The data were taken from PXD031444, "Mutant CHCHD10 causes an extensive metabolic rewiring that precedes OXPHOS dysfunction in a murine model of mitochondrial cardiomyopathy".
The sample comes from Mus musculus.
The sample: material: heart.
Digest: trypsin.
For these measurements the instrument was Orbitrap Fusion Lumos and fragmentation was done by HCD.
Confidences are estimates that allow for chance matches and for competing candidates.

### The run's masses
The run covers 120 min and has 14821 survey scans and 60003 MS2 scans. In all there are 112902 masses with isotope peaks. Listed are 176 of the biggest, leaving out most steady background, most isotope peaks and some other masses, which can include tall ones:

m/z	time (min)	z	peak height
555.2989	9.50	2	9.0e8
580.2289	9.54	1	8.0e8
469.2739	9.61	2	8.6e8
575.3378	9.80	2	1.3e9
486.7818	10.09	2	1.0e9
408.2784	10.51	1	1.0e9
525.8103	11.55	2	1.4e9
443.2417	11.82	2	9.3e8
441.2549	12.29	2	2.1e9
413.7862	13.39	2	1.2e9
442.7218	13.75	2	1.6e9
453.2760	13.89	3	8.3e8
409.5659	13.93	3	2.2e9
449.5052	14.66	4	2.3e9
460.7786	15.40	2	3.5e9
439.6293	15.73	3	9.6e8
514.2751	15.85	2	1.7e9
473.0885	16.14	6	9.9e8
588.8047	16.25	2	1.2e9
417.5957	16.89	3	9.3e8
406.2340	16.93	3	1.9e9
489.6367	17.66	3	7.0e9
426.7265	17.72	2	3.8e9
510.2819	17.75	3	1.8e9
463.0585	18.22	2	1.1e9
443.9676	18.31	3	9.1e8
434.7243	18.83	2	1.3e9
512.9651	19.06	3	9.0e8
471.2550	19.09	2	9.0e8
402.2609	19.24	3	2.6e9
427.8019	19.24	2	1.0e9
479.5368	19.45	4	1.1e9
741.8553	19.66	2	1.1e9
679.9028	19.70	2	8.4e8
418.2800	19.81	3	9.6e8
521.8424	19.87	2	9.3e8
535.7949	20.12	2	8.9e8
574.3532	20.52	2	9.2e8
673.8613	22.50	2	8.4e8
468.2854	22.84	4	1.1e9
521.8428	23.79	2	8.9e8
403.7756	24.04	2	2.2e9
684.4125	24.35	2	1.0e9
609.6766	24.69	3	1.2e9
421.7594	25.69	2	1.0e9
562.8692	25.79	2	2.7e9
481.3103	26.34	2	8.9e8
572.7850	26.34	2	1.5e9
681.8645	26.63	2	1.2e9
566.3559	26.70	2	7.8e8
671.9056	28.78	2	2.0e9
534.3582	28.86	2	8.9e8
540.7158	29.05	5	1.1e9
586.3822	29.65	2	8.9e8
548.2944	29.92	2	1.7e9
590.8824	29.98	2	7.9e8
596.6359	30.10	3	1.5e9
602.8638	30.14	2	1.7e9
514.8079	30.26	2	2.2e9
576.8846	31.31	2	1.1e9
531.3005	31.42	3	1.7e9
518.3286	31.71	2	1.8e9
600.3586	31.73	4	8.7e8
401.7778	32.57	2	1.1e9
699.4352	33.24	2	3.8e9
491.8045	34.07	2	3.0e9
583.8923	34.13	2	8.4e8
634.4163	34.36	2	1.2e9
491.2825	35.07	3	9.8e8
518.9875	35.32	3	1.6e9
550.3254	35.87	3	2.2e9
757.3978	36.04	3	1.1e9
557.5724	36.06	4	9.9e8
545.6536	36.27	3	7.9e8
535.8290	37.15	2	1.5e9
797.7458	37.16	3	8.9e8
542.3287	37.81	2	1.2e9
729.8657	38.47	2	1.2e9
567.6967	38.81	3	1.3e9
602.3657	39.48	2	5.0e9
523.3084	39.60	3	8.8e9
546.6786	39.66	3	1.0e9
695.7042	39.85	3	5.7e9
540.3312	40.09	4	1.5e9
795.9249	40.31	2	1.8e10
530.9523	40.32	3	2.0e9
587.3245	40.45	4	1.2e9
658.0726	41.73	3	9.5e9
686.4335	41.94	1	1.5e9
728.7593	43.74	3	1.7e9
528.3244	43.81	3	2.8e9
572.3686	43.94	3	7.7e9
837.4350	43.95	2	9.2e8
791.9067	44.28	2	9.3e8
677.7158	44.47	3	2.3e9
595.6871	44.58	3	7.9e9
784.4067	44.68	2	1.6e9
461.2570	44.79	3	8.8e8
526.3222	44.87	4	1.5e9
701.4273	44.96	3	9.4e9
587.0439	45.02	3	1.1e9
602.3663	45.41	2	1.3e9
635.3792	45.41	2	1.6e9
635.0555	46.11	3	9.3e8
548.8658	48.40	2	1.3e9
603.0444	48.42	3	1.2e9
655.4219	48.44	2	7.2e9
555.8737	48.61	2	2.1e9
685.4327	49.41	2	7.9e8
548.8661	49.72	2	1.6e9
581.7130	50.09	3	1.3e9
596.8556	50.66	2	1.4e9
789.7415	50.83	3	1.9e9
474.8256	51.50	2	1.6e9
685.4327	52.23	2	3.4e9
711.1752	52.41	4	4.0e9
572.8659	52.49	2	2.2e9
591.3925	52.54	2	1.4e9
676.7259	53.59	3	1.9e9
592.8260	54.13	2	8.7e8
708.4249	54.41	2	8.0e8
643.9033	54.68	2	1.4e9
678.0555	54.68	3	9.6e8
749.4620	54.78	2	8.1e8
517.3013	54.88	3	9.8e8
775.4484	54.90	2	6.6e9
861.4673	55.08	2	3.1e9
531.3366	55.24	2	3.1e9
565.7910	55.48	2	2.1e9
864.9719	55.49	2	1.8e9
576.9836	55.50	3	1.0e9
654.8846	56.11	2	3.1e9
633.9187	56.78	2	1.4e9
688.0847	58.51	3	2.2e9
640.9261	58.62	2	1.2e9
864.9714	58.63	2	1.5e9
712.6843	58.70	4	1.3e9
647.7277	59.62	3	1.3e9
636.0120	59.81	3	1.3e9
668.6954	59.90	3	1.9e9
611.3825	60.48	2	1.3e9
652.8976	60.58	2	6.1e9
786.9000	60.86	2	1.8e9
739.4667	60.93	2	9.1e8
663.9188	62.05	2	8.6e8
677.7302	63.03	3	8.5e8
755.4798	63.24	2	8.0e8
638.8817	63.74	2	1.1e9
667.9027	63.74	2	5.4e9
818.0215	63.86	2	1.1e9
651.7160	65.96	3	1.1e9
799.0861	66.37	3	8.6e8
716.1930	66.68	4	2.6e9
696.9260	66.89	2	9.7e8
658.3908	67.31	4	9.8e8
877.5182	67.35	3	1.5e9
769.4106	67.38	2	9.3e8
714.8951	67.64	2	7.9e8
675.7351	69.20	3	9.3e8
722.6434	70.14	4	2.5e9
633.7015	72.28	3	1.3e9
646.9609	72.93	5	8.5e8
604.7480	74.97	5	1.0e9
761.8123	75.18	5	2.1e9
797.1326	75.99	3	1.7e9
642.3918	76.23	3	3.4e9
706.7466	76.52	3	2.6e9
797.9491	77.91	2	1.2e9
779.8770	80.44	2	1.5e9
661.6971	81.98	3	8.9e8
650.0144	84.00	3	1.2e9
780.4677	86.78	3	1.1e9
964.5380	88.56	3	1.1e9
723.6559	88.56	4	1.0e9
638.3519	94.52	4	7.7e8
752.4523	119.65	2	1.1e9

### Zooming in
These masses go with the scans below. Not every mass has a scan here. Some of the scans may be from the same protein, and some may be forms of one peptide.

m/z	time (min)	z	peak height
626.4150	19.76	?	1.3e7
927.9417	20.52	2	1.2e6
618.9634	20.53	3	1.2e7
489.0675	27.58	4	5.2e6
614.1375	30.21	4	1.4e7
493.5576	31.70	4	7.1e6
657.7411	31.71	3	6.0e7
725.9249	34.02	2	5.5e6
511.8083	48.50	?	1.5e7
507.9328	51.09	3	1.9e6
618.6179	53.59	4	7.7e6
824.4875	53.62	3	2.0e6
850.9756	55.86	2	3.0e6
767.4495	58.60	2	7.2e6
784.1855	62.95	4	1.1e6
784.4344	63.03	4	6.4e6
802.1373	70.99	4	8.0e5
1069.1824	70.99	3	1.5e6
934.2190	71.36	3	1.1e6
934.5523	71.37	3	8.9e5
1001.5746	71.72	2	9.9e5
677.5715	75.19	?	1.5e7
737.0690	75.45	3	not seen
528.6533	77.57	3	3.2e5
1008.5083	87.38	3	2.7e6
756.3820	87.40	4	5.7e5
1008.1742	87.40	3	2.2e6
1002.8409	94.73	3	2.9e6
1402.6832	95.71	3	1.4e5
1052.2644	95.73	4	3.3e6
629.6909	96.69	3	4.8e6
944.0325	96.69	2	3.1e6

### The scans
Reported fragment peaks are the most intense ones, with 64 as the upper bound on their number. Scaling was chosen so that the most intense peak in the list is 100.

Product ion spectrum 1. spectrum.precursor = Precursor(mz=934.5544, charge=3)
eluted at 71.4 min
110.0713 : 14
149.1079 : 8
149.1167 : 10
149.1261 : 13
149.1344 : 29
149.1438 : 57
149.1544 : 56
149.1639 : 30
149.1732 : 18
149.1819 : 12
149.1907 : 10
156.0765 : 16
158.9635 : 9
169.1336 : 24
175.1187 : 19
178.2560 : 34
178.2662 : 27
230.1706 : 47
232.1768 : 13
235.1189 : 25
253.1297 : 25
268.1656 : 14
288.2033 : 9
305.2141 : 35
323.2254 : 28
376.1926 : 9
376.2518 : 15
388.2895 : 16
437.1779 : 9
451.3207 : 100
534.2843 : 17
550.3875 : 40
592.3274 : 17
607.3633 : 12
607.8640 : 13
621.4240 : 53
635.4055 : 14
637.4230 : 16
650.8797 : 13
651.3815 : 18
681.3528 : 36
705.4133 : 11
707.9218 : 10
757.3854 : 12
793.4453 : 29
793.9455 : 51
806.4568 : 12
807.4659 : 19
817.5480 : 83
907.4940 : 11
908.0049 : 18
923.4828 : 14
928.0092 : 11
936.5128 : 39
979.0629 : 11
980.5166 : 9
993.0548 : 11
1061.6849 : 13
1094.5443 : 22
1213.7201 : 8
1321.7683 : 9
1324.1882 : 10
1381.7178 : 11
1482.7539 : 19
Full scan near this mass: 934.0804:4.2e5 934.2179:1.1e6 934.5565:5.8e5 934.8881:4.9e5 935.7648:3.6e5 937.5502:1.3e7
Best candidate: (+304.21)-YK(+304.21)QGQSLGDLDGIPVAVK(+304.21) as its M+1 isotope (prob. 0.90)
Peak assignments:
y1+ 451.3207
y2+ 550.3875
y3+ 621.4240
y5+ 817.5480
b5+ 1213.7201
b5++ 607.3633
b6++ 650.8797
b9++ 793.4453
b11++ 907.4940
internal GIP 268.1656
intact tag 305.2141
b5++ isotope 607.8640
b6++ isotope 651.3815
b9++ isotope 793.9455

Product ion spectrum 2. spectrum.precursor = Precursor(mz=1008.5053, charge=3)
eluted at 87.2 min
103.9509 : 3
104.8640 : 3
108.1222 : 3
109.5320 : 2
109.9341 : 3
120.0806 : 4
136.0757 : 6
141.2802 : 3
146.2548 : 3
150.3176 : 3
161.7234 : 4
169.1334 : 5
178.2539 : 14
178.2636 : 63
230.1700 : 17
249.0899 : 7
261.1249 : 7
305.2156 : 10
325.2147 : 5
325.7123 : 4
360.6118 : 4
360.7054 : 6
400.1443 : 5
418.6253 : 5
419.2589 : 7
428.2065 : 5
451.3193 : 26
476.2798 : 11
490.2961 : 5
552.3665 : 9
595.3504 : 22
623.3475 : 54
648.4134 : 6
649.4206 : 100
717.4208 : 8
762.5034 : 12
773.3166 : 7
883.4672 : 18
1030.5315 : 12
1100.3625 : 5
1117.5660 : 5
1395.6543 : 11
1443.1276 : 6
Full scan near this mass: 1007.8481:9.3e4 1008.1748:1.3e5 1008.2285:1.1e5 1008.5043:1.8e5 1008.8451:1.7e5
Best candidate: (+304.21)-NGFPYFSYDLGSGDTSTM(+15.99)IPTK(+304.21) as its M+1 isotope (prob. 0.99)
Peak assignments:
y1+ 451.3193
y2+ 552.3665
y3+ 649.4206
y3++ 325.2147
y4+ 762.5034
b1+ 419.2589
b2+ 476.2798
b3+ 623.3475
b5+ 883.4672
b6+ 1030.5315
b7+ 1117.5660
b9+ 1395.6543
a3+ 595.3504
internal TM(+15.99) 249.0899
internal PY 261.1249
internal PYFSYD 773.3166
imm(F) 120.0806
imm(Y) 136.0757
intact tag 305.2156

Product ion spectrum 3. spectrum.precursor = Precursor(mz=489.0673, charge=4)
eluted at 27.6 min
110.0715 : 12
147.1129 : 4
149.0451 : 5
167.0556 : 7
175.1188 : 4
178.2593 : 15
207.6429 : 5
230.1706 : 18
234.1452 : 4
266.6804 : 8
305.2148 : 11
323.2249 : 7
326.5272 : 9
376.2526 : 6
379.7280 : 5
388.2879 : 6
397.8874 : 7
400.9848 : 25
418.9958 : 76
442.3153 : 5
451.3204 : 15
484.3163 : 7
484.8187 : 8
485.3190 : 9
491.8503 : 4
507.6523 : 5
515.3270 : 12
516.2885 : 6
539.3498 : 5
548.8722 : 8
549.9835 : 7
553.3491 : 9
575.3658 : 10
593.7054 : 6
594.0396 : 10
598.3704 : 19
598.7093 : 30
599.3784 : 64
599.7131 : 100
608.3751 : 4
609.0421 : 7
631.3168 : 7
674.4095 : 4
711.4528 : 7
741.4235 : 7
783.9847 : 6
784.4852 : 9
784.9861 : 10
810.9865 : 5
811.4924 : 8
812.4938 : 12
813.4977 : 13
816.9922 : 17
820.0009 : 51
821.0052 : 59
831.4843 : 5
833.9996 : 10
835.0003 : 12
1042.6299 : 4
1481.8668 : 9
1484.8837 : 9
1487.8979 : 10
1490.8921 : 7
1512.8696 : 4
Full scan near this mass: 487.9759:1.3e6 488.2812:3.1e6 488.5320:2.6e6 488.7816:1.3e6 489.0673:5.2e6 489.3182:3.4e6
Best candidate: (+304.21)-ARPEVNVK(+304.21)K(+304.21) (prob. 0.90)
Peak assignments:
y1+ 451.3204
y2++ 442.3153
y3++ 491.8503
y4++ 548.8722
y7++ 711.4528
b1+ 376.2526
b2++ 266.6804
b4++ 379.7280
b2-NH3+ 515.3270
b4-NH3+ 741.4235
intact tag 305.2148

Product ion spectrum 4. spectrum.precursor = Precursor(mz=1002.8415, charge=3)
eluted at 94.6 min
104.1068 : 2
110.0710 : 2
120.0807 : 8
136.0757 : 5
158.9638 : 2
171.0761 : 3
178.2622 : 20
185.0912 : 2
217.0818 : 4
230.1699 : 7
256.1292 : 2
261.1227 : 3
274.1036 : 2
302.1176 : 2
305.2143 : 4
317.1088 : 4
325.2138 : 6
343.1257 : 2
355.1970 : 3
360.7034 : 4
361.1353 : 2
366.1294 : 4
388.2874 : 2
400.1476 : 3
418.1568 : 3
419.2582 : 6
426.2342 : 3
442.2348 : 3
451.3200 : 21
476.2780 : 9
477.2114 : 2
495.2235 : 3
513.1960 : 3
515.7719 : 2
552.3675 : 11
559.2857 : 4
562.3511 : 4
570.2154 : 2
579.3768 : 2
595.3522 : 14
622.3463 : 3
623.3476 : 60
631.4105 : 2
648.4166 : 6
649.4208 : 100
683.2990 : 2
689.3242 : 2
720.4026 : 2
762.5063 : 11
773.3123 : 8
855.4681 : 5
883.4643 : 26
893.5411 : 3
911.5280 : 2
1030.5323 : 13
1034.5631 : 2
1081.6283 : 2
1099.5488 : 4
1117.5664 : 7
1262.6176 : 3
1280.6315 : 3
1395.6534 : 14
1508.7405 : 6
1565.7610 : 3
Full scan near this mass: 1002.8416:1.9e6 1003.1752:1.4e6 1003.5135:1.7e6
Best candidate: (+304.21)-NGFPYFSYDLGSGDTSTMIPTK(+304.21) (prob. 0.99)
Peak assignments:
y1+ 451.3200
y2+ 552.3675
y3+ 649.4208
y3++ 325.2138
y4+ 762.5063
y5+ 893.5411
y7+ 1081.6283
b1+ 419.2582
b2+ 476.2780
b3+ 623.3476
b4+ 720.4026
b5+ 883.4643
b6+ 1030.5323
b7+ 1117.5664
b8+ 1280.6315
b9+ 1395.6534
b10+ 1508.7405
b11+ 1565.7610
y3-H2O+ 631.4105
b7-H2O+ 1099.5488
b8-H2O+ 1262.6176
a3+ 595.3522
a5+ 855.4681
internal DT 217.0818
internal PY 261.1227
internal GDT 274.1036
internal GSGD 317.1088
internal SGDT 361.1353
internal SYD 366.1294
internal PYFS 495.2235
internal FSYD 513.1960
internal PYFSYD 773.3123
imm(F) 120.0807
imm(Y) 136.0757
intact tag 305.2143

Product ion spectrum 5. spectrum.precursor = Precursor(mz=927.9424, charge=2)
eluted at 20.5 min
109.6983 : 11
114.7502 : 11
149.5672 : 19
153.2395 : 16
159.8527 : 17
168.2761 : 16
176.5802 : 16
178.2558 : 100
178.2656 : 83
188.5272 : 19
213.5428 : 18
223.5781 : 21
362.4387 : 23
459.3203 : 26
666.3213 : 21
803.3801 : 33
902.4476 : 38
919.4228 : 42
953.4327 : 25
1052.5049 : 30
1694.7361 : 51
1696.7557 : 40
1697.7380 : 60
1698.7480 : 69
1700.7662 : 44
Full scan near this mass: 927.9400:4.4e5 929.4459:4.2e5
Best candidate: (+304.21)-GSNTC(+57.02)EVHFENTR (prob. 0.90)
Peak assignments:
y5+ 666.3213
y6+ 803.3801
y7+ 902.4476
b6+ 953.4327
b7+ 1052.5049
parent-NH3++ 919.4228

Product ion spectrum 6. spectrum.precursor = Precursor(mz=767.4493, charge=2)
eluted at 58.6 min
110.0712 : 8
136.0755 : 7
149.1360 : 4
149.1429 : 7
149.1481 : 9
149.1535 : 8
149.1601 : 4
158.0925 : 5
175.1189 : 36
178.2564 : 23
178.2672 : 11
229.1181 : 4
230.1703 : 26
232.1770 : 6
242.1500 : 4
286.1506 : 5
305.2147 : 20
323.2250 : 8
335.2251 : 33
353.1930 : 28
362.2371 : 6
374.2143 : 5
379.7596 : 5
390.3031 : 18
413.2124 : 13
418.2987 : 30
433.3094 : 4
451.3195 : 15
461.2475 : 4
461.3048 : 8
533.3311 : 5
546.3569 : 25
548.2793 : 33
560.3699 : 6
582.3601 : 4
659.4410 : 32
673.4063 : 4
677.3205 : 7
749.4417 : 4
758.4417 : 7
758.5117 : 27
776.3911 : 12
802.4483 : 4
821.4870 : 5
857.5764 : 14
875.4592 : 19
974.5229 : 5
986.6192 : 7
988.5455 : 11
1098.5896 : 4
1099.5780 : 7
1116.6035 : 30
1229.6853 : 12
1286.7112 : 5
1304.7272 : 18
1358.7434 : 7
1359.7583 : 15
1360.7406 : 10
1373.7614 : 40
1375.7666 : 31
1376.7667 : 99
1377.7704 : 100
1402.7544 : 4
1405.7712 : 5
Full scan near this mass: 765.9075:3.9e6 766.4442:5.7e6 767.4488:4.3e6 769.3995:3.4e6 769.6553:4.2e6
Best candidate: (+304.21)-LQLVVESSAQR (prob. 0.99)
Peak assignments:
y1+ 175.1189
y3+ 374.2143
y4+ 461.2475
y5+ 548.2793
y6+ 677.3205
y7+ 776.3911
y8+ 875.4592
y9+ 988.5455
y10+ 1116.6035
b1+ 418.2987
b2+ 546.3569
b3+ 659.4410
b4+ 758.5117
b5+ 857.5764
b6+ 986.6192
y1-NH3+ 158.0925
y2-NH3+ 286.1506
y10-H2O+ 1098.5896
y10-NH3+ 1099.5780
a1+ 390.3031
parent-H2O++ 758.4417
intact tag 305.2147

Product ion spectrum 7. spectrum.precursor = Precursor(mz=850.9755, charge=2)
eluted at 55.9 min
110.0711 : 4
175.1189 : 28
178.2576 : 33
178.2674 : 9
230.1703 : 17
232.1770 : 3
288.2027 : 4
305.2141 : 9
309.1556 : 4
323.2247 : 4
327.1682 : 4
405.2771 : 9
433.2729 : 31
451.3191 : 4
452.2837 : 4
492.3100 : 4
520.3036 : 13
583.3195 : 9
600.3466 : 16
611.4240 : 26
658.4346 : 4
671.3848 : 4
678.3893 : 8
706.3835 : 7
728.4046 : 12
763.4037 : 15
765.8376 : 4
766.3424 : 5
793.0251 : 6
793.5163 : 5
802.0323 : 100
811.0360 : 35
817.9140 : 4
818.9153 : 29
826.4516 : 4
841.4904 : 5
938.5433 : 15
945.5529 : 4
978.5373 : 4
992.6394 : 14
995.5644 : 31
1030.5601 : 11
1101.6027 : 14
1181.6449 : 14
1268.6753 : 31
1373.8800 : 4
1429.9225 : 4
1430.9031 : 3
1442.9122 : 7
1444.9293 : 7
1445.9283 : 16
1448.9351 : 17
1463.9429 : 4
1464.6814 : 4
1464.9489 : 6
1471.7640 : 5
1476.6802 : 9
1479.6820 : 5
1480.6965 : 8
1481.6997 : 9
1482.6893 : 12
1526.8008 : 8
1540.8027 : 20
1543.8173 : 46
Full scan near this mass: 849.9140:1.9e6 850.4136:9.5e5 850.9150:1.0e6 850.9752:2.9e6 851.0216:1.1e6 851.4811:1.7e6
Best candidate: (+304.21)-QSWGPLGAPTQVR (prob. 0.99)
Peak assignments:
y1+ 175.1189
y5+ 600.3466
y6+ 671.3848
y7+ 728.4046
y8+ 841.4904
y9+ 938.5433
y10+ 995.5644
y11+ 1181.6449
y12+ 1268.6753
b1+ 433.2729
b2+ 520.3036
b3+ 706.3835
b4+ 763.4037
b7+ 1030.5601
b8+ 1101.6027
y5-NH3+ 583.3195
y10-NH3+ 978.5373
a1+ 405.2771
a2+ 492.3100
a3+ 678.3893
internal PTQ-H2O 309.1556
internal PTQ 327.1682
intact tag 305.2141

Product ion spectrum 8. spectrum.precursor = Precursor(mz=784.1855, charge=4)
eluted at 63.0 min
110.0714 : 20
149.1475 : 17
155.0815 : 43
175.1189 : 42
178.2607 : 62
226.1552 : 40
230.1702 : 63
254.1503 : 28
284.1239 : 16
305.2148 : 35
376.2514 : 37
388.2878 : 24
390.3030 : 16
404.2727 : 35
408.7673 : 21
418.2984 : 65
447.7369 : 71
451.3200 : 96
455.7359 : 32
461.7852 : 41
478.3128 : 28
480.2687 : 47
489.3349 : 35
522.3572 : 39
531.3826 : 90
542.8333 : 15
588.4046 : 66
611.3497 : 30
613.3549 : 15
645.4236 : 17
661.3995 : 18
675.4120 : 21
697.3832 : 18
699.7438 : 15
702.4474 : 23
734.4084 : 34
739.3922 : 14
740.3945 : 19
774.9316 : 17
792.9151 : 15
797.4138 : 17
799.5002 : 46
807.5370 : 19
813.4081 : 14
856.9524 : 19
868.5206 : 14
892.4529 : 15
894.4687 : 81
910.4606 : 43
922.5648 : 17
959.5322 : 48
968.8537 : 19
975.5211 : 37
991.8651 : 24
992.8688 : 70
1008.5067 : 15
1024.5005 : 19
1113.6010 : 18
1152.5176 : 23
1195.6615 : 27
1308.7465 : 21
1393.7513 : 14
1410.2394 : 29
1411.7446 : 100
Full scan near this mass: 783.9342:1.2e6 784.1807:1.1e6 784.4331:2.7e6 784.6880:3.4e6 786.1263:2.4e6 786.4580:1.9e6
Best candidate: (+304.21)-ALWC(+57.02)SDDK(+304.21)QILSADDK(+304.21)TVR (prob. 0.99)
Peak assignments:
y1+ 175.1189
y4+ 807.5370
y4++ 404.2727
y5+ 922.5648
y5++ 461.7852
y8+ 1195.6615
y9+ 1308.7465
y12+++ 661.3995
y13+++ 699.7438
b1+ 376.2514
b2+ 489.3349
b3+ 675.4120
b8++ 792.9151
b9++ 856.9524
intact tag 305.2148

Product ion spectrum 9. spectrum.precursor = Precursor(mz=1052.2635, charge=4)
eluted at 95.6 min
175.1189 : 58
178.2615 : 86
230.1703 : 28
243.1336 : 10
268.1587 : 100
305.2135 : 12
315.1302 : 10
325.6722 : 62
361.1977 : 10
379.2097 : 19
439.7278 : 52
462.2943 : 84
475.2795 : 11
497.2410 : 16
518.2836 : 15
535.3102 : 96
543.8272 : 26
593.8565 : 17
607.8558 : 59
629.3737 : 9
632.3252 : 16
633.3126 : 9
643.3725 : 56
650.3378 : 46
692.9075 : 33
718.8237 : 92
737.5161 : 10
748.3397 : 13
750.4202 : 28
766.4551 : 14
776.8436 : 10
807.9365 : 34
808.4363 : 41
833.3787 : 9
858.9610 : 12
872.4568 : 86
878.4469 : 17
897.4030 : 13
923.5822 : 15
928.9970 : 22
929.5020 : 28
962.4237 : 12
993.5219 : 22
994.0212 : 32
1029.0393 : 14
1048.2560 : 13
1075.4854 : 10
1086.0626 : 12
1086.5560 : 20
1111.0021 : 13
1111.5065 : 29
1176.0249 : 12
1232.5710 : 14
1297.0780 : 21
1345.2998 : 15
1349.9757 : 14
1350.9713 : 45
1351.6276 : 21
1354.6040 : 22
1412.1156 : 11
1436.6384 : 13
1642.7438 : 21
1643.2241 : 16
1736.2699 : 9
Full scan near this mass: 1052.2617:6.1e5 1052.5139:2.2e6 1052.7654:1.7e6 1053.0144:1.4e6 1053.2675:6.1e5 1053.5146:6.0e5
Best candidate: (+304.21)-K(+304.21)ADYQAVDDEIEANIEEIDANEEDIDDGFRR (prob. 0.99)
Peak assignments:
y1+ 175.1189
y4+ 535.3102
y4++ 268.1587
y5+ 650.3378
y5++ 325.6722
y7+ 878.4469
y7++ 439.7278
y8++ 497.2410
y12+ 1436.6384
y12++ 718.8237
y15++ 897.4030
y18++ 1075.4854
y19++ 1111.0021
b1+ 737.5161
b3+ 923.5822
b3++ 462.2943
b4++ 543.8272
b5++ 607.8558
b6++ 643.3725
b7++ 692.9075
b8++ 750.4202
b9++ 807.9365
b10++ 872.4568
b11++ 928.9970
b12++ 993.5219
b13++ 1029.0393
b14++ 1086.0626
y4-NH3+ 518.2836
y5-H2O+ 632.3252
y5-NH3+ 633.3126
y6-NH3+ 748.3397
internal EI 243.1336
internal EAN 315.1302
internal GFR 361.1977
intact tag 305.2135
b9++ isotope 808.4363
b11++ isotope 929.5020
b12++ isotope 994.0212
b14++ isotope 1086.5560
y19++ isotope 1111.5065

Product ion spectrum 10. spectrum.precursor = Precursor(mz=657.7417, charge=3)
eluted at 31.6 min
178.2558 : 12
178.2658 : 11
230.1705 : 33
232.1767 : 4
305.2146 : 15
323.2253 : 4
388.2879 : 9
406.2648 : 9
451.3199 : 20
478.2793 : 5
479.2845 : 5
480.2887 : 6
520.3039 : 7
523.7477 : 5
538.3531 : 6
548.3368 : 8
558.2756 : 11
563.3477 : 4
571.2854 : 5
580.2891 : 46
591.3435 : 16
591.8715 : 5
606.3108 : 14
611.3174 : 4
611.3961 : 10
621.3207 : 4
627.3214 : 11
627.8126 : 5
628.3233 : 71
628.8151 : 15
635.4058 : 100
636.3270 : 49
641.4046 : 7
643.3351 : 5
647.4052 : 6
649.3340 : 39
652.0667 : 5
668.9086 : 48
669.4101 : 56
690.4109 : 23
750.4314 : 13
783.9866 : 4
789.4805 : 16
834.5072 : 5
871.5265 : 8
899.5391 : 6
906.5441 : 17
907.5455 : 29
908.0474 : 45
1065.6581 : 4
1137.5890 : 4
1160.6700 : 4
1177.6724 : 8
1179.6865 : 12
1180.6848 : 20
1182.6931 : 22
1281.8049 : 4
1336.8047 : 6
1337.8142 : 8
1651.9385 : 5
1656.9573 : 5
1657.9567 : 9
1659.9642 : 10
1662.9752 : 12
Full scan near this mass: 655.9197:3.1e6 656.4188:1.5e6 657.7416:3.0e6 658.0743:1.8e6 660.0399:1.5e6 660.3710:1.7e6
Best candidate: (+304.21)-TNAVVK(+304.21)DPSK(+304.21) (prob. 0.99)
Peak assignments:
y1+ 451.3199
y2+ 538.3531
y3+ 635.4058
y4+ 750.4314
y5++ 591.8715
y6+ 1281.8049
y6++ 641.4046
b1+ 406.2648
b2+ 520.3039
b3+ 591.3435
b4+ 690.4109
b5+ 789.4805
b6++ 611.3961
b7+ 1336.8047
b7++ 668.9086
a3+ 563.3477
parent-NH3+++ 652.0667
internal VK(+304.21)D 647.4052
intact tag 305.2146
b7++ isotope 669.4101
b7+ isotope 1337.8142

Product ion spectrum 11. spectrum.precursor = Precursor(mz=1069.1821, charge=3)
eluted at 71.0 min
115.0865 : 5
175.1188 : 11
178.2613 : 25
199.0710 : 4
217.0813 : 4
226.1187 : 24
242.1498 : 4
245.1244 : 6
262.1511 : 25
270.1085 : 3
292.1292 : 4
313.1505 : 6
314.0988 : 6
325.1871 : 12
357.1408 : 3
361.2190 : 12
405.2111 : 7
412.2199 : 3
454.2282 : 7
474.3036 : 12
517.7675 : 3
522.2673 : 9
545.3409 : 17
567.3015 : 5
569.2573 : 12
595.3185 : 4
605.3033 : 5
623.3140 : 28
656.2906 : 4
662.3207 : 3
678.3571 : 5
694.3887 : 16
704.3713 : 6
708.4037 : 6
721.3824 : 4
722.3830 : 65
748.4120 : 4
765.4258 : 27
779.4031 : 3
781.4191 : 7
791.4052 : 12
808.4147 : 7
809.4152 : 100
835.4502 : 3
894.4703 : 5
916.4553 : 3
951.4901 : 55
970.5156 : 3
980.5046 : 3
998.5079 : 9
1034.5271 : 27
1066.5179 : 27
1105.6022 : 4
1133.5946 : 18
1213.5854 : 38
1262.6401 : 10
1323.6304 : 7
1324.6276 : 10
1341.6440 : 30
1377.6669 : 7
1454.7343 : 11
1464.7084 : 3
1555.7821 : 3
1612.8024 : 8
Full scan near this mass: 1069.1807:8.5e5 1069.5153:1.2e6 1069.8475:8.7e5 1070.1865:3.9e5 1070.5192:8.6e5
Best candidate: (+304.21)-GC(+57.02)TVSPQVEDSEGTIQFDGEGYALVSR (prob. 0.99)
Peak assignments:
y1+ 175.1188
y2+ 262.1511
y3+ 361.2190
y4+ 474.3036
y5+ 545.3409
y6+ 708.4037
y7+ 765.4258
y8+ 894.4703
y9+ 951.4901
y10+ 1066.5179
y11+ 1213.5854
y12+ 1341.6440
y13+ 1454.7343
y14+ 1555.7821
y15+ 1612.8024
b2+ 522.2673
b3+ 623.3140
b4+ 722.3830
b5+ 809.4152
b7+ 1034.5271
b8+ 1133.5946
b9+ 1262.6401
b10+ 1377.6669
b11+ 1464.7084
y2-NH3+ 245.1244
y12-H2O+ 1323.6304
y12-NH3+ 1324.6276
y12-H2O++ 662.3207
b3-H2O+ 605.3033
b4-H2O+ 704.3713
b5-H2O+ 791.4052
a3+ 595.3185
a4+ 694.3887
a5+ 781.4191
a8+ 1105.6022
internal SE-H2O 199.0710
internal SE 217.0813
internal PQ 226.1187
internal IQ 242.1498
internal GYA 292.1292
internal SPQ 313.1505
internal PQV 325.1871
internal GYAL 405.2111
internal VSPQ 412.2199
internal PQVE 454.2282
internal PQVED 569.2573
internal PQVEDS 656.2906

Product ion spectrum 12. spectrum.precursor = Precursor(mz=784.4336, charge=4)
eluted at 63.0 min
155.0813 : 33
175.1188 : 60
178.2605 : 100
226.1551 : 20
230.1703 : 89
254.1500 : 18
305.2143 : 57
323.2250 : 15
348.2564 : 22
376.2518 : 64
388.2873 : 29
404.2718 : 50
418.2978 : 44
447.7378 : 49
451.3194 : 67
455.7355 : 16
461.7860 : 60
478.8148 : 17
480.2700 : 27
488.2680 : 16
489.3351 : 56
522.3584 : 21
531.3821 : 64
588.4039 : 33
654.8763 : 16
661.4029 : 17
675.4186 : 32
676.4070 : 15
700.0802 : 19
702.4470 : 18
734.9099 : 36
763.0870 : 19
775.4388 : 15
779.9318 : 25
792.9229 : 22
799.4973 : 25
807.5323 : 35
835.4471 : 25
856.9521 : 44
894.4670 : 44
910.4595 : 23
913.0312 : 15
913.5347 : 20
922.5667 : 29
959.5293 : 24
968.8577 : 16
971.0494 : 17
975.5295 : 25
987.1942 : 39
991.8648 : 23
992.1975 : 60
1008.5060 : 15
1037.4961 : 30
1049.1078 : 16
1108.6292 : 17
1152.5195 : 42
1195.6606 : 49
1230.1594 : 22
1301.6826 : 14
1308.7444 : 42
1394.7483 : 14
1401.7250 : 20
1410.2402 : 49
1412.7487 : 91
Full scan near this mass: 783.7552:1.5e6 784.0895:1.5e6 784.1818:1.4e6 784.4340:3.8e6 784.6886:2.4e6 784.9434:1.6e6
Best candidate: (+304.21)-ALWC(+57.02)SDDK(+304.21)QILSADDK(+304.21)TVR as its M+1 isotope (prob. 0.99)
Peak assignments:
y1+ 175.1188
y4+ 807.5323
y4++ 404.2718
y5+ 922.5667
y5++ 461.7860
y7+ 1108.6292
y8+ 1195.6606
y9+ 1308.7444
y9++ 654.8763
y11++ 775.4388
y12+++ 661.4029
y13++ 1049.1078
y16++ 1230.1594
b1+ 376.2518
b2+ 489.3351
b3+ 675.4186
b4+ 835.4471
b6+ 1037.4961
b7+ 1152.5195
b8++ 792.9229
b9++ 856.9521
b18+++ 987.1942
a1+ 348.2564
parent-NH3++++ 779.9318
intact tag 305.2143

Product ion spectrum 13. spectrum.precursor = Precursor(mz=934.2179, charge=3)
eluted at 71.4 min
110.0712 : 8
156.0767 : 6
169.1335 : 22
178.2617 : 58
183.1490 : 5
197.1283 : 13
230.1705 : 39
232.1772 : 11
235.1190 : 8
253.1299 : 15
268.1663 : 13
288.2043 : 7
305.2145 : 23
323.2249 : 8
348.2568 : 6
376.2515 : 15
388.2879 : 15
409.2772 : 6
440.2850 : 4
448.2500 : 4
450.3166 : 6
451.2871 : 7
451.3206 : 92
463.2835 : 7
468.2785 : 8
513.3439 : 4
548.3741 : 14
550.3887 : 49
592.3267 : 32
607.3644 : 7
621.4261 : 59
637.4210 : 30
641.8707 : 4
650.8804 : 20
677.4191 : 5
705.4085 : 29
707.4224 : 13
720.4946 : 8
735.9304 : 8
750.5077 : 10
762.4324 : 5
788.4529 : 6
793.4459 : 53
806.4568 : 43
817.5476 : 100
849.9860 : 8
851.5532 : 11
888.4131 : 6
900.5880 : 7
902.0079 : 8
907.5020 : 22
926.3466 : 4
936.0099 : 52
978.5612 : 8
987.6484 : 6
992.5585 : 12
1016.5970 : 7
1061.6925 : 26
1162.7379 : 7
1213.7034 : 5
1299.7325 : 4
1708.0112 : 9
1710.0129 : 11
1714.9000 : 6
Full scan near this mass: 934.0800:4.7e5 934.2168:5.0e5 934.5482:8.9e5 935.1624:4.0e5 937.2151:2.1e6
Best candidate: (+304.21)-YK(+304.21)QGQSLGDLDGIPVAVK(+304.21) (prob. 0.99)
Peak assignments:
y1+ 451.3206
y2+ 550.3887
y3+ 621.4261
y4+ 720.4946
y5+ 817.5476
y5++ 409.2772
y7+ 987.6484
b1+ 468.2785
b2+ 900.5880
b5++ 607.3644
b6++ 650.8804
b7++ 707.4224
b8++ 735.9304
b9++ 793.4459
b10++ 849.9860
b11++ 907.5020
b12++ 936.0099
b13++ 992.5585
b6-H2O++ 641.8707
a1+ 440.2850
internal PV-CO 169.1335
internal PV 197.1283
internal GIP 268.1663
intact tag 305.2145

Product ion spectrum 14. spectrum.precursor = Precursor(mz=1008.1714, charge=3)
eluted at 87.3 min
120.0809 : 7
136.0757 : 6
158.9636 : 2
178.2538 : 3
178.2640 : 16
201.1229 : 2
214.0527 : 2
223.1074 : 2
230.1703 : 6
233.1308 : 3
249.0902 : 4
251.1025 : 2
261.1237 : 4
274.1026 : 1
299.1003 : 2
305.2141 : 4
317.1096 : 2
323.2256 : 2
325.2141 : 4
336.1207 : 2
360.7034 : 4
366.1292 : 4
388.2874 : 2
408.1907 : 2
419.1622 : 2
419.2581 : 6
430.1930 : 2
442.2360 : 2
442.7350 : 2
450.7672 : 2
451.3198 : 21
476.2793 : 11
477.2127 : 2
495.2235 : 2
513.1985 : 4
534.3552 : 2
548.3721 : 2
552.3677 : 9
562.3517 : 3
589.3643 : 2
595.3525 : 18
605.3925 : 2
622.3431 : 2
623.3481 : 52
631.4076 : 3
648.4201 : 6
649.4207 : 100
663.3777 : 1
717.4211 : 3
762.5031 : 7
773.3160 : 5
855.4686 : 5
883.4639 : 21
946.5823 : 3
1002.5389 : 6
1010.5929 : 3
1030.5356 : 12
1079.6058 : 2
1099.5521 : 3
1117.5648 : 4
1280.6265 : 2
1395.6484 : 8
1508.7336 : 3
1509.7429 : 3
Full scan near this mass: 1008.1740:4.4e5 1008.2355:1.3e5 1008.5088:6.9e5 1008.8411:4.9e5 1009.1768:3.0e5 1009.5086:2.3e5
Against scan 4, the neutral mass is about 15.99 Da heavier. The peaks in common include that scan's b8+, b9+, b10+, y1+, y2+, y3+, y3++ and y4+.
Best candidate: (+304.21)-NGFPYFSYDLGSGDTSTM(+15.99)IPTK(+304.21) (prob. 0.99)
Peak assignments:
y1+ 451.3198
y2+ 552.3677
y3+ 649.4207
y3++ 325.2141
y4+ 762.5031
y6+ 1010.5929
b1+ 419.2581
b2+ 476.2793
b3+ 623.3481
b5+ 883.4639
b6+ 1030.5356
b7+ 1117.5648
b8+ 1280.6265
b9+ 1395.6484
b10+ 1508.7336
y2-H2O+ 534.3552
y3-H2O+ 631.4076
y7-H2O+ 1079.6058
b7-H2O+ 1099.5521
a3+ 595.3525
a5+ 855.4686
a6+ 1002.5389
internal SY-CO 223.1074
internal PY-CO 233.1308
internal TM(+15.99) 249.0902
internal SY 251.1025
internal PY 261.1237
internal GDT 274.1026
internal GSGD 317.1096
internal STM(+15.99) 336.1207
internal SYD 366.1292
internal FPY 408.1907
internal PYFS 495.2235
internal FSYD 513.1985
internal PYFSYD 773.3160
imm(F) 120.0809
imm(Y) 136.0757
intact tag 305.2141
b10+ isotope 1509.7429

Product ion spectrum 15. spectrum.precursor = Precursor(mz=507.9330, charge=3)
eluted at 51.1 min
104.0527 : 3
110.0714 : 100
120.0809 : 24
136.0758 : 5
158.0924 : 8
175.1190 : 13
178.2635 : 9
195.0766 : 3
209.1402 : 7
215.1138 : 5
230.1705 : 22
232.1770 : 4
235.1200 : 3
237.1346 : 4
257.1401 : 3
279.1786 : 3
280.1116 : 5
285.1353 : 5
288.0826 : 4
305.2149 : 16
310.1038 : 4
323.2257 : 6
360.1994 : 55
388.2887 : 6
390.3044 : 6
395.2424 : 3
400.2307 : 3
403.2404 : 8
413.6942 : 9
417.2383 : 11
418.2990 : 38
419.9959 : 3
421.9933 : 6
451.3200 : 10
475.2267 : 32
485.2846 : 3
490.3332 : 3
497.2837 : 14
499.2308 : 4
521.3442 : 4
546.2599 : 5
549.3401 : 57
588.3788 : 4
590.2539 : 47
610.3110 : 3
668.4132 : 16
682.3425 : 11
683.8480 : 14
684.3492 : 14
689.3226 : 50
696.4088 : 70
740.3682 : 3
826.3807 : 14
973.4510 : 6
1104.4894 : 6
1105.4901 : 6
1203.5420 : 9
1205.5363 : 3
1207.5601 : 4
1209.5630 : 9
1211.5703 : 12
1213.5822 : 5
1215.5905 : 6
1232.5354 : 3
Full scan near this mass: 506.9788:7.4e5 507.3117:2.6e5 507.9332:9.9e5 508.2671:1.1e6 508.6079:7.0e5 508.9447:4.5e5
Best candidate: (+304.21)-LMFHVDN(+0.98)GAGR (prob. 0.99)
Peak assignments:
y1+ 175.1190
y4+ 360.1994
y5+ 475.2267
y6+ 590.2539
y7+ 689.3226
y8+ 826.3807
y8++ 413.6942
y9+ 973.4510
y10+ 1104.4894
b1+ 418.2990
b2+ 549.3401
b3+ 696.4088
b4++ 417.2383
b8++ 610.3110
y1-NH3+ 158.0924
y2-NH3+ 215.1138
a1+ 390.3044
a2+ 521.3442
a3+ 668.4132
internal HV-CO 209.1402
internal HV 237.1346
internal FH-CO 257.1401
internal FH 285.1353
internal DN(+0.98)G 288.0826
internal FHVD 499.2308
imm(M) 104.0527
imm(H) 110.0714
imm(F) 120.0809
intact tag 305.2149
y10+ isotope 1105.4901

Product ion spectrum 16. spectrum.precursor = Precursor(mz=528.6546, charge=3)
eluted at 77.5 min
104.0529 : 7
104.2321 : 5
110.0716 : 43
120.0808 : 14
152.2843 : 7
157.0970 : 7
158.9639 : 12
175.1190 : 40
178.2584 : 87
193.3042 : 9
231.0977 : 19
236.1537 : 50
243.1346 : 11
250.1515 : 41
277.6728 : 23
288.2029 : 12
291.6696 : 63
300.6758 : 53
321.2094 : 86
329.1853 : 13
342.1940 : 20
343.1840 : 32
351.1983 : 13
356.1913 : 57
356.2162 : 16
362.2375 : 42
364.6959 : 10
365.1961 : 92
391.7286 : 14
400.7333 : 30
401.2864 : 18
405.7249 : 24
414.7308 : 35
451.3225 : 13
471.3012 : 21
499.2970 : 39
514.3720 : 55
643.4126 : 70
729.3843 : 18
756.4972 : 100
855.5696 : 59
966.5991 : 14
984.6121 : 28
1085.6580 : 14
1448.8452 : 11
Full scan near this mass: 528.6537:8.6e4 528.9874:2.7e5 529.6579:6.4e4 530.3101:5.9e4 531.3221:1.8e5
Best candidate: (+304.21)-GHTEVLELLLR (prob. 0.99)
Peak assignments:
y1+ 175.1190
y2+ 288.2029
y3+ 401.2864
y4+ 514.3720
y5+ 643.4126
y6+ 756.4972
y7+ 855.5696
y8+ 984.6121
y9+ 1085.6580
b1+ 362.2375
b2+ 499.2970
b2++ 250.1515
b3++ 300.6758
b4+ 729.3843
b4++ 365.1961
b5++ 414.7308
y8-H2O+ 966.5991
b3-H2O++ 291.6696
b4-H2O++ 356.1913
b5-H2O++ 405.7249
a2+ 471.3012
internal TE 231.0977
internal LE 243.1346
internal LEL 356.2162
imm(H) 110.0716

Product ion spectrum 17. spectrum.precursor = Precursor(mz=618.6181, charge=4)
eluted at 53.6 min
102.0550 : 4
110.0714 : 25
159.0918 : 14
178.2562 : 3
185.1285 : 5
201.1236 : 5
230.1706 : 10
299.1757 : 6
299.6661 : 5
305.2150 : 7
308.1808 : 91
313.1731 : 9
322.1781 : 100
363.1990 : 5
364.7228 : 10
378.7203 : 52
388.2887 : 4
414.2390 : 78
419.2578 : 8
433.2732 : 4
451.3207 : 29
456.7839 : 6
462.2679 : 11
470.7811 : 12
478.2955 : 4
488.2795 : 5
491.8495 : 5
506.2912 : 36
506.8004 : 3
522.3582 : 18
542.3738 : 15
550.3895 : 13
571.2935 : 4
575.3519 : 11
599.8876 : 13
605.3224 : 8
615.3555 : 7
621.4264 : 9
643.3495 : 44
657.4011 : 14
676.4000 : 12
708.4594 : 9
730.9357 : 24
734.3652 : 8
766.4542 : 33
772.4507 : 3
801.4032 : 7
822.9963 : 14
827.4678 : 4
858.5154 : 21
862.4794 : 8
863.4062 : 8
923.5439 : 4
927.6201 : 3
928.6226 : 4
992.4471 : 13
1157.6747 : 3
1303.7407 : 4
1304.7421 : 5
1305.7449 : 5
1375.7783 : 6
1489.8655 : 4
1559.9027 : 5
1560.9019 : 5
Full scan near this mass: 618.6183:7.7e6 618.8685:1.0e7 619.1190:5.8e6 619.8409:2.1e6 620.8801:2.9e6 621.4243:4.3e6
Best candidate: (+304.21)-NSHIAIAFDDTK(+304.21)VK(+304.21) (prob. 0.99)
Peak assignments:
y1+ 451.3207
y2+ 550.3895
y3++ 491.8495
y4++ 542.3738
y5++ 599.8876
y6++ 657.4011
y7++ 730.9357
y8++ 766.4542
y9++ 822.9963
y10++ 858.5154
b1+ 419.2578
b2+ 506.2912
b3+ 643.3495
b3++ 322.1781
b4++ 378.7203
b5+ 827.4678
b5++ 414.2390
b6++ 470.7811
b2-H2O+ 488.2795
b3-H2O++ 313.1731
b6-NH3++ 462.2679
a2+ 478.2955
a3+ 615.3555
internal IA 185.1285
imm(H) 110.0714
intact tag 305.2150

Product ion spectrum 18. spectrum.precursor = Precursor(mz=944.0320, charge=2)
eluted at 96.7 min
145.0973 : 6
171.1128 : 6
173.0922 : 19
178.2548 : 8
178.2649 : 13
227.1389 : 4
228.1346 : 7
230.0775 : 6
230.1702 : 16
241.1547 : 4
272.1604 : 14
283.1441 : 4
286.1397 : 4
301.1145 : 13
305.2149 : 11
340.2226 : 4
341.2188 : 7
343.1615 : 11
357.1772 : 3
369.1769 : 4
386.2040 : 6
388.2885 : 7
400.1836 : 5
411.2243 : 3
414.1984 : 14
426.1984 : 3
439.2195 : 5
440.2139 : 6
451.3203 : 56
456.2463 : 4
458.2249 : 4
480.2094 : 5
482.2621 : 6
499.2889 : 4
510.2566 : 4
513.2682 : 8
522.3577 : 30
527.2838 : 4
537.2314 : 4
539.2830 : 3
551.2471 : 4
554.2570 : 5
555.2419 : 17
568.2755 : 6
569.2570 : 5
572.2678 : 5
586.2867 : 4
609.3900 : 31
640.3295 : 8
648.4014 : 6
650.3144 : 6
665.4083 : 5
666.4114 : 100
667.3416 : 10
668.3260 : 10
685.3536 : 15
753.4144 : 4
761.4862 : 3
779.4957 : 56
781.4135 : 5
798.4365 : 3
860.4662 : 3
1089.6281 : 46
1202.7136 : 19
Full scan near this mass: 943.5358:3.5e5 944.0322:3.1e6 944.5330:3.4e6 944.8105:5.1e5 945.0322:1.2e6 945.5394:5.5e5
Best candidate: TAVADNLLFYLGSAK(+304.21) (prob. 0.99)
Peak assignments:
y1+ 451.3203
y2+ 522.3577
y3+ 609.3900
y4+ 666.4114
y5+ 779.4957
y7+ 1089.6281
y8+ 1202.7136
b2+ 173.0922
b3+ 272.1604
b5+ 458.2249
b6+ 572.2678
b7+ 685.3536
b8+ 798.4365
y4-H2O+ 648.4014
y5-H2O+ 761.4862
b5-H2O+ 440.2139
b6-H2O+ 554.2570
b6-NH3+ 555.2419
b7-H2O+ 667.3416
b7-NH3+ 668.3260
b8-NH3+ 781.4135
a2+ 145.0973
internal AV 171.1128
internal NL 228.1346
internal DN 230.0775
internal VAD 286.1397
internal ADN 301.1145
internal NLL 341.2188
internal DNL 343.1615
internal AVAD 357.1772
internal VADN 400.1836
internal ADNL 414.1984
internal DNLL 456.2463
intact tag 305.2149

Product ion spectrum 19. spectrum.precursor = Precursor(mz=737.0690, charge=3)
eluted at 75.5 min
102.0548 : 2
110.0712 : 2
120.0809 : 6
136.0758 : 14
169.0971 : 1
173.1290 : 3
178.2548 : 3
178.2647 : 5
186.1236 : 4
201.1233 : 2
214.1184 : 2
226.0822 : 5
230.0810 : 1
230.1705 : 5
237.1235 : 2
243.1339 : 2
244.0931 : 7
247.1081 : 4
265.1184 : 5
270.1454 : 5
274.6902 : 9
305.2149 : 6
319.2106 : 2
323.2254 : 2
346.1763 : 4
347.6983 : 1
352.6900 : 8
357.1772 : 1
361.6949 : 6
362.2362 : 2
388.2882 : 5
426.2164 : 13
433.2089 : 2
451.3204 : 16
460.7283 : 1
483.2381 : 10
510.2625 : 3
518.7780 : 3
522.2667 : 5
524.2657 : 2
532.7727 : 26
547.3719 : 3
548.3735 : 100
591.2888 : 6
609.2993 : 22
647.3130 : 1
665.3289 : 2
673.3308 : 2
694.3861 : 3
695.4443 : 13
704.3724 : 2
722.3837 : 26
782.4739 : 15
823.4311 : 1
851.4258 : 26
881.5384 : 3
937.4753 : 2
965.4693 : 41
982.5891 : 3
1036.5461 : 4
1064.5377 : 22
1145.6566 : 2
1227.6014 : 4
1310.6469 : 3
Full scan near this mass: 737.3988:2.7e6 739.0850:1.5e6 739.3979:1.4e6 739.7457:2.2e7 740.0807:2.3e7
Best candidate: (+304.21)-GC(+57.02)SLENVYTVSFPK(+304.21) (prob. 0.99)
Peak assignments:
y1+ 451.3204
y2+ 548.3735
y2++ 274.6902
y3+ 695.4443
y4+ 782.4739
y5+ 881.5384
y6+ 982.5891
y7+ 1145.6566
b1+ 362.2362
b2+ 522.2667
b3+ 609.2993
b4+ 722.3837
b5+ 851.4258
b6+ 965.4693
b7+ 1064.5377
b8+ 1227.6014
b3-H2O+ 591.2888
b4-H2O+ 704.3724
b9-H2O+ 1310.6469
a4+ 694.3861
a5+ 823.4311
a6+ 937.4753
a7+ 1036.5461
internal SL-CO 173.1290
internal NV-CO 186.1236
internal SL 201.1233
internal NV 214.1184
internal EN-H2O 226.0822
internal YT-CO 237.1235
internal LE 243.1339
internal EN 244.0931
internal YT-H2O 247.1081
internal YT 265.1184
internal LEN 357.1772
imm(E) 102.0548
imm(F) 120.0809
imm(Y) 136.0758
intact tag 305.2149

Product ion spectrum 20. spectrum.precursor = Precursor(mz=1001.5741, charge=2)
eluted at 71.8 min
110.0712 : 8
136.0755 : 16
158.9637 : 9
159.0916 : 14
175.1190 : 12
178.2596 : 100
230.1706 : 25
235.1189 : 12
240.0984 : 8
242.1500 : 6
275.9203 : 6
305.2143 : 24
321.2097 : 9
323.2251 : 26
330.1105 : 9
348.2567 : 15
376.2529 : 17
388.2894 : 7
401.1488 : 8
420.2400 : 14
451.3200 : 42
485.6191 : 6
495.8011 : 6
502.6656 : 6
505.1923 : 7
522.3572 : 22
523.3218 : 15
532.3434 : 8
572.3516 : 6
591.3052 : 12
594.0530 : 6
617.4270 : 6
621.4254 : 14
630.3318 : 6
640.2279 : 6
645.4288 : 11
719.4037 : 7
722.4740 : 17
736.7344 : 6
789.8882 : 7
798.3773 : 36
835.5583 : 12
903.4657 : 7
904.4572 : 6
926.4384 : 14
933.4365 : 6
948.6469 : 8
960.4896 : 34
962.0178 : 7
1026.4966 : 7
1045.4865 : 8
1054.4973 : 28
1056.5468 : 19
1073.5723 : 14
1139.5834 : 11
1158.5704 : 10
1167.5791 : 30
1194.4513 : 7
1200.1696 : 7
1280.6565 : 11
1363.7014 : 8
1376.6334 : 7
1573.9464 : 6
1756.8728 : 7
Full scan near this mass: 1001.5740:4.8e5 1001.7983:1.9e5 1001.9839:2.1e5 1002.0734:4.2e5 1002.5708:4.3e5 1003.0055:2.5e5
Best candidate: (+304.21)-AFC(+57.02)DQQLLTVAK(+304.21) (prob. 0.99)
Peak assignments:
y1+ 451.3200
y2+ 522.3572
y3+ 621.4254
y4+ 722.4740
y5+ 835.5583
y6+ 948.6469
b1+ 376.2529
b2+ 523.3218
b4+ 798.3773
b5+ 926.4384
b6+ 1054.4973
b7+ 1167.5791
b8+ 1280.6565
b9-H2O+ 1363.7014
a1+ 348.2567
a6+ 1026.4966
a7+ 1139.5834
intact tag 305.2143

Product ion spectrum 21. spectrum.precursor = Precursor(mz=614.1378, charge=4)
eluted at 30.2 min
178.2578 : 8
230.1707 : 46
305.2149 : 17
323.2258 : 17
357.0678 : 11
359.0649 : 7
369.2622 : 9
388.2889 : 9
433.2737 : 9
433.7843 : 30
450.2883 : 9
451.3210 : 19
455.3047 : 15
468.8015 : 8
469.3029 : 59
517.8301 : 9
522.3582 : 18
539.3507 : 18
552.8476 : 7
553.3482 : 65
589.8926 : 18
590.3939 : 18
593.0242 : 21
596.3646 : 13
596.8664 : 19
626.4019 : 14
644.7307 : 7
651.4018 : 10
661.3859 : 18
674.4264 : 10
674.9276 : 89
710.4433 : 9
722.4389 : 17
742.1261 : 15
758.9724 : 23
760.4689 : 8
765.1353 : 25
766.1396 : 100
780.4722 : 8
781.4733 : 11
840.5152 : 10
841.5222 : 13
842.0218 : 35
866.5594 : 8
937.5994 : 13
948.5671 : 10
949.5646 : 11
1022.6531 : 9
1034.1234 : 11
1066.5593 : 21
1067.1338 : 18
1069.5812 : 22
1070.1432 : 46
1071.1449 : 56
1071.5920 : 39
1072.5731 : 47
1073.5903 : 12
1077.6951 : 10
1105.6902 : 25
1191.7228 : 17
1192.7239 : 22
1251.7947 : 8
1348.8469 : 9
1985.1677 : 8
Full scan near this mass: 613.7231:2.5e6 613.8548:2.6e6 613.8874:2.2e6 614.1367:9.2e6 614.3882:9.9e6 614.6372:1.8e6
Best candidate: (+304.21)-K(+304.21)EAPAPPK(+304.21)AEAK(+304.21) (prob. 0.99)
Peak assignments:
y1+ 451.3210
y2+ 522.3582
y3+ 651.4018
y4+ 722.4389
y6+ 1251.7947
y6++ 626.4019
y7+ 1348.8469
y7++ 674.9276
y7+++ 450.2883
y8++ 710.4433
y9++ 758.9724
b1++ 369.2622
b2+ 866.5594
b2++ 433.7843
b3+ 937.5994
b3++ 469.3029
b4++ 517.8301
b5+ 1105.6902
b5++ 553.3482
b10+++ 644.7307
a5+ 1077.6951
intact tag 305.2149

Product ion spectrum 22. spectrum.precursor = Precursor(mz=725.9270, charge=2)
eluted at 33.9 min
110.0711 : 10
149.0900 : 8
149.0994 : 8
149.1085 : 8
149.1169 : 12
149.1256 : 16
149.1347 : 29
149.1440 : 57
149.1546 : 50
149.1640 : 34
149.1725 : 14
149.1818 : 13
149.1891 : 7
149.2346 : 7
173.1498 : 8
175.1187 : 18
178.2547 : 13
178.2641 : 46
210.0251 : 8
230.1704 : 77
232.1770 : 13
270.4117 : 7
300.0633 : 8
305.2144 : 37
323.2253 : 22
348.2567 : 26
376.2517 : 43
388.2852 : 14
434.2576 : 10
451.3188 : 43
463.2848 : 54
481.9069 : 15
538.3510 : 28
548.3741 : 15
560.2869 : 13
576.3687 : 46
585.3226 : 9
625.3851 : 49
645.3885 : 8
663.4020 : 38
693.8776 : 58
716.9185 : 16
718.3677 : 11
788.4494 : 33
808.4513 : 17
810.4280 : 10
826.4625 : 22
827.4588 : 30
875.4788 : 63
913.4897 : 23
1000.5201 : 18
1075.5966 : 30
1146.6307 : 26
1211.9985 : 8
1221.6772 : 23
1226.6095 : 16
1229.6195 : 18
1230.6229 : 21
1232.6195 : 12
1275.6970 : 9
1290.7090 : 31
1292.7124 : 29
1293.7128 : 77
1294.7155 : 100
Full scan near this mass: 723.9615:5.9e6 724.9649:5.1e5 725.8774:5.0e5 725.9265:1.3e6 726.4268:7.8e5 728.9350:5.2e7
Best candidate: (+304.21)-ASISYSSK(+304.21) (prob. 0.99)
Peak assignments:
y1+ 451.3188
y2+ 538.3510
y3+ 625.3851
y4+ 788.4494
y5+ 875.4788
y7+ 1075.5966
b1+ 376.2517
b2+ 463.2848
b3+ 576.3687
b4+ 663.4020
b5+ 826.4625
b6+ 913.4897
b7+ 1000.5201
b4-H2O+ 645.3885
b5-H2O+ 808.4513
a1+ 348.2567
a3+ 548.3741
parent-H2O++ 716.9185
intact tag 305.2144

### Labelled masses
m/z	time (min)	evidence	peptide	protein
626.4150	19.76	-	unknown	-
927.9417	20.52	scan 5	(+304.21)-GSNTC(+57.02)EVHFENTR	Acad9
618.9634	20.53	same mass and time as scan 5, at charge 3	(+304.21)-GSNTC(+57.02)EVHFENTR	Acad9
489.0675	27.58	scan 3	(+304.21)-ARPEVNVK(+304.21)K(+304.21)	Lama2
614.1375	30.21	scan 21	(+304.21)-K(+304.21)EAPAPPK(+304.21)AEAK(+304.21)	Rpl23a
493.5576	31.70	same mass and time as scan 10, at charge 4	(+304.21)-TNAVVK(+304.21)DPSK(+304.21)	Lama2
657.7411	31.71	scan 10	(+304.21)-TNAVVK(+304.21)DPSK(+304.21)	Lama2
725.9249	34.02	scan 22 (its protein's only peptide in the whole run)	(+304.21)-ASISYSSK(+304.21)	F9 (rests on one peptide)
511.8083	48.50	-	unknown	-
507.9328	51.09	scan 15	(+304.21)-LMFHVDN(+0.98)GAGR	Lama2
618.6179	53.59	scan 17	(+304.21)-NSHIAIAFDDTK(+304.21)VK(+304.21)	Lama2
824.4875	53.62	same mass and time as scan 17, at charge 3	(+304.21)-NSHIAIAFDDTK(+304.21)VK(+304.21)	Lama2
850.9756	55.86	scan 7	(+304.21)-QSWGPLGAPTQVR	Ccdc22
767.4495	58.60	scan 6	(+304.21)-LQLVVESSAQR	Ccdc22
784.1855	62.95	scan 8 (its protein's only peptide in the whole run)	(+304.21)-ALWC(+57.02)SDDK(+304.21)QILSADDK(+304.21)TVR	Strap (rests on one peptide)
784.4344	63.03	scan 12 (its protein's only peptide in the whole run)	(+304.21)-ALWC(+57.02)SDDK(+304.21)QILSADDK(+304.21)TVR as its M+1 isotope	Strap (rests on one peptide)
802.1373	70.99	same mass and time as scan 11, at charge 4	(+304.21)-GC(+57.02)TVSPQVEDSEGTIQFDGEGYALVSR	Lama2
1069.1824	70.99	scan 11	(+304.21)-GC(+57.02)TVSPQVEDSEGTIQFDGEGYALVSR	Lama2
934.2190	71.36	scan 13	(+304.21)-YK(+304.21)QGQSLGDLDGIPVAVK(+304.21)	Qrsl1
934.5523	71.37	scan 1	(+304.21)-YK(+304.21)QGQSLGDLDGIPVAVK(+304.21) as its M+1 isotope	Qrsl1
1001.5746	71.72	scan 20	(+304.21)-AFC(+57.02)DQQLLTVAK(+304.21)	Qrsl1
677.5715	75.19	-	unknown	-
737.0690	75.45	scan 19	(+304.21)-GC(+57.02)SLENVYTVSFPK(+304.21)	Lama2
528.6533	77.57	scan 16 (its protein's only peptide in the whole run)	(+304.21)-GHTEVLELLLR	Asb10 (rests on one peptide)
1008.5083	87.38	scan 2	(+304.21)-NGFPYFSYDLGSGDTSTM(+15.99)IPTK(+304.21) as its M+1 isotope	Lama2
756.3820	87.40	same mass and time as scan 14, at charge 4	(+304.21)-NGFPYFSYDLGSGDTSTM(+15.99)IPTK(+304.21)	Lama2
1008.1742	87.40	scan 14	(+304.21)-NGFPYFSYDLGSGDTSTM(+15.99)IPTK(+304.21)	Lama2
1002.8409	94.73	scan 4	(+304.21)-NGFPYFSYDLGSGDTSTMIPTK(+304.21)	Lama2
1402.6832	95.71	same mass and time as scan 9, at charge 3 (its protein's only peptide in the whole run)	(+304.21)-K(+304.21)ADYQAVDDEIEANIEEIDANEEDIDDGFRR	Capn2 (rests on one peptide)
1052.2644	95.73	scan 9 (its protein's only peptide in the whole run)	(+304.21)-K(+304.21)ADYQAVDDEIEANIEEIDANEEDIDDGFRR	Capn2 (rests on one peptide)
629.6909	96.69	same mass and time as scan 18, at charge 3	TAVADNLLFYLGSAK(+304.21)	Lama2
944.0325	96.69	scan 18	TAVADNLLFYLGSAK(+304.21)	Lama2

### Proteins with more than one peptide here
- Scans 1, 13 and 20: 2 peptides of Glutamyl-tRNA(Gln) amidotransferase subunit A, mitochondrial (Qrsl1, Q9CZN8). These scans cover residues 59-76 and 477-488 of its 525 residues.
- Scans 2, 3, 4, 10, 11, 14, 15, 17, 18 and 19: 8 peptides of Laminin subunit alpha-2 (Lama2, Q60675). These scans cover residues 2075-2084, 2172-2186, 2323-2349, 2479-2487, 2516-2529, 2767-2780, 2816-2837 and 2993-3003 of its 3118 residues.
- Scans 6 and 7: 2 peptides of Coiled-coil domain-containing protein 22 (Ccdc22, Q9JIG7). These scans cover residues 258-270 and 403-413 of its 627 residues.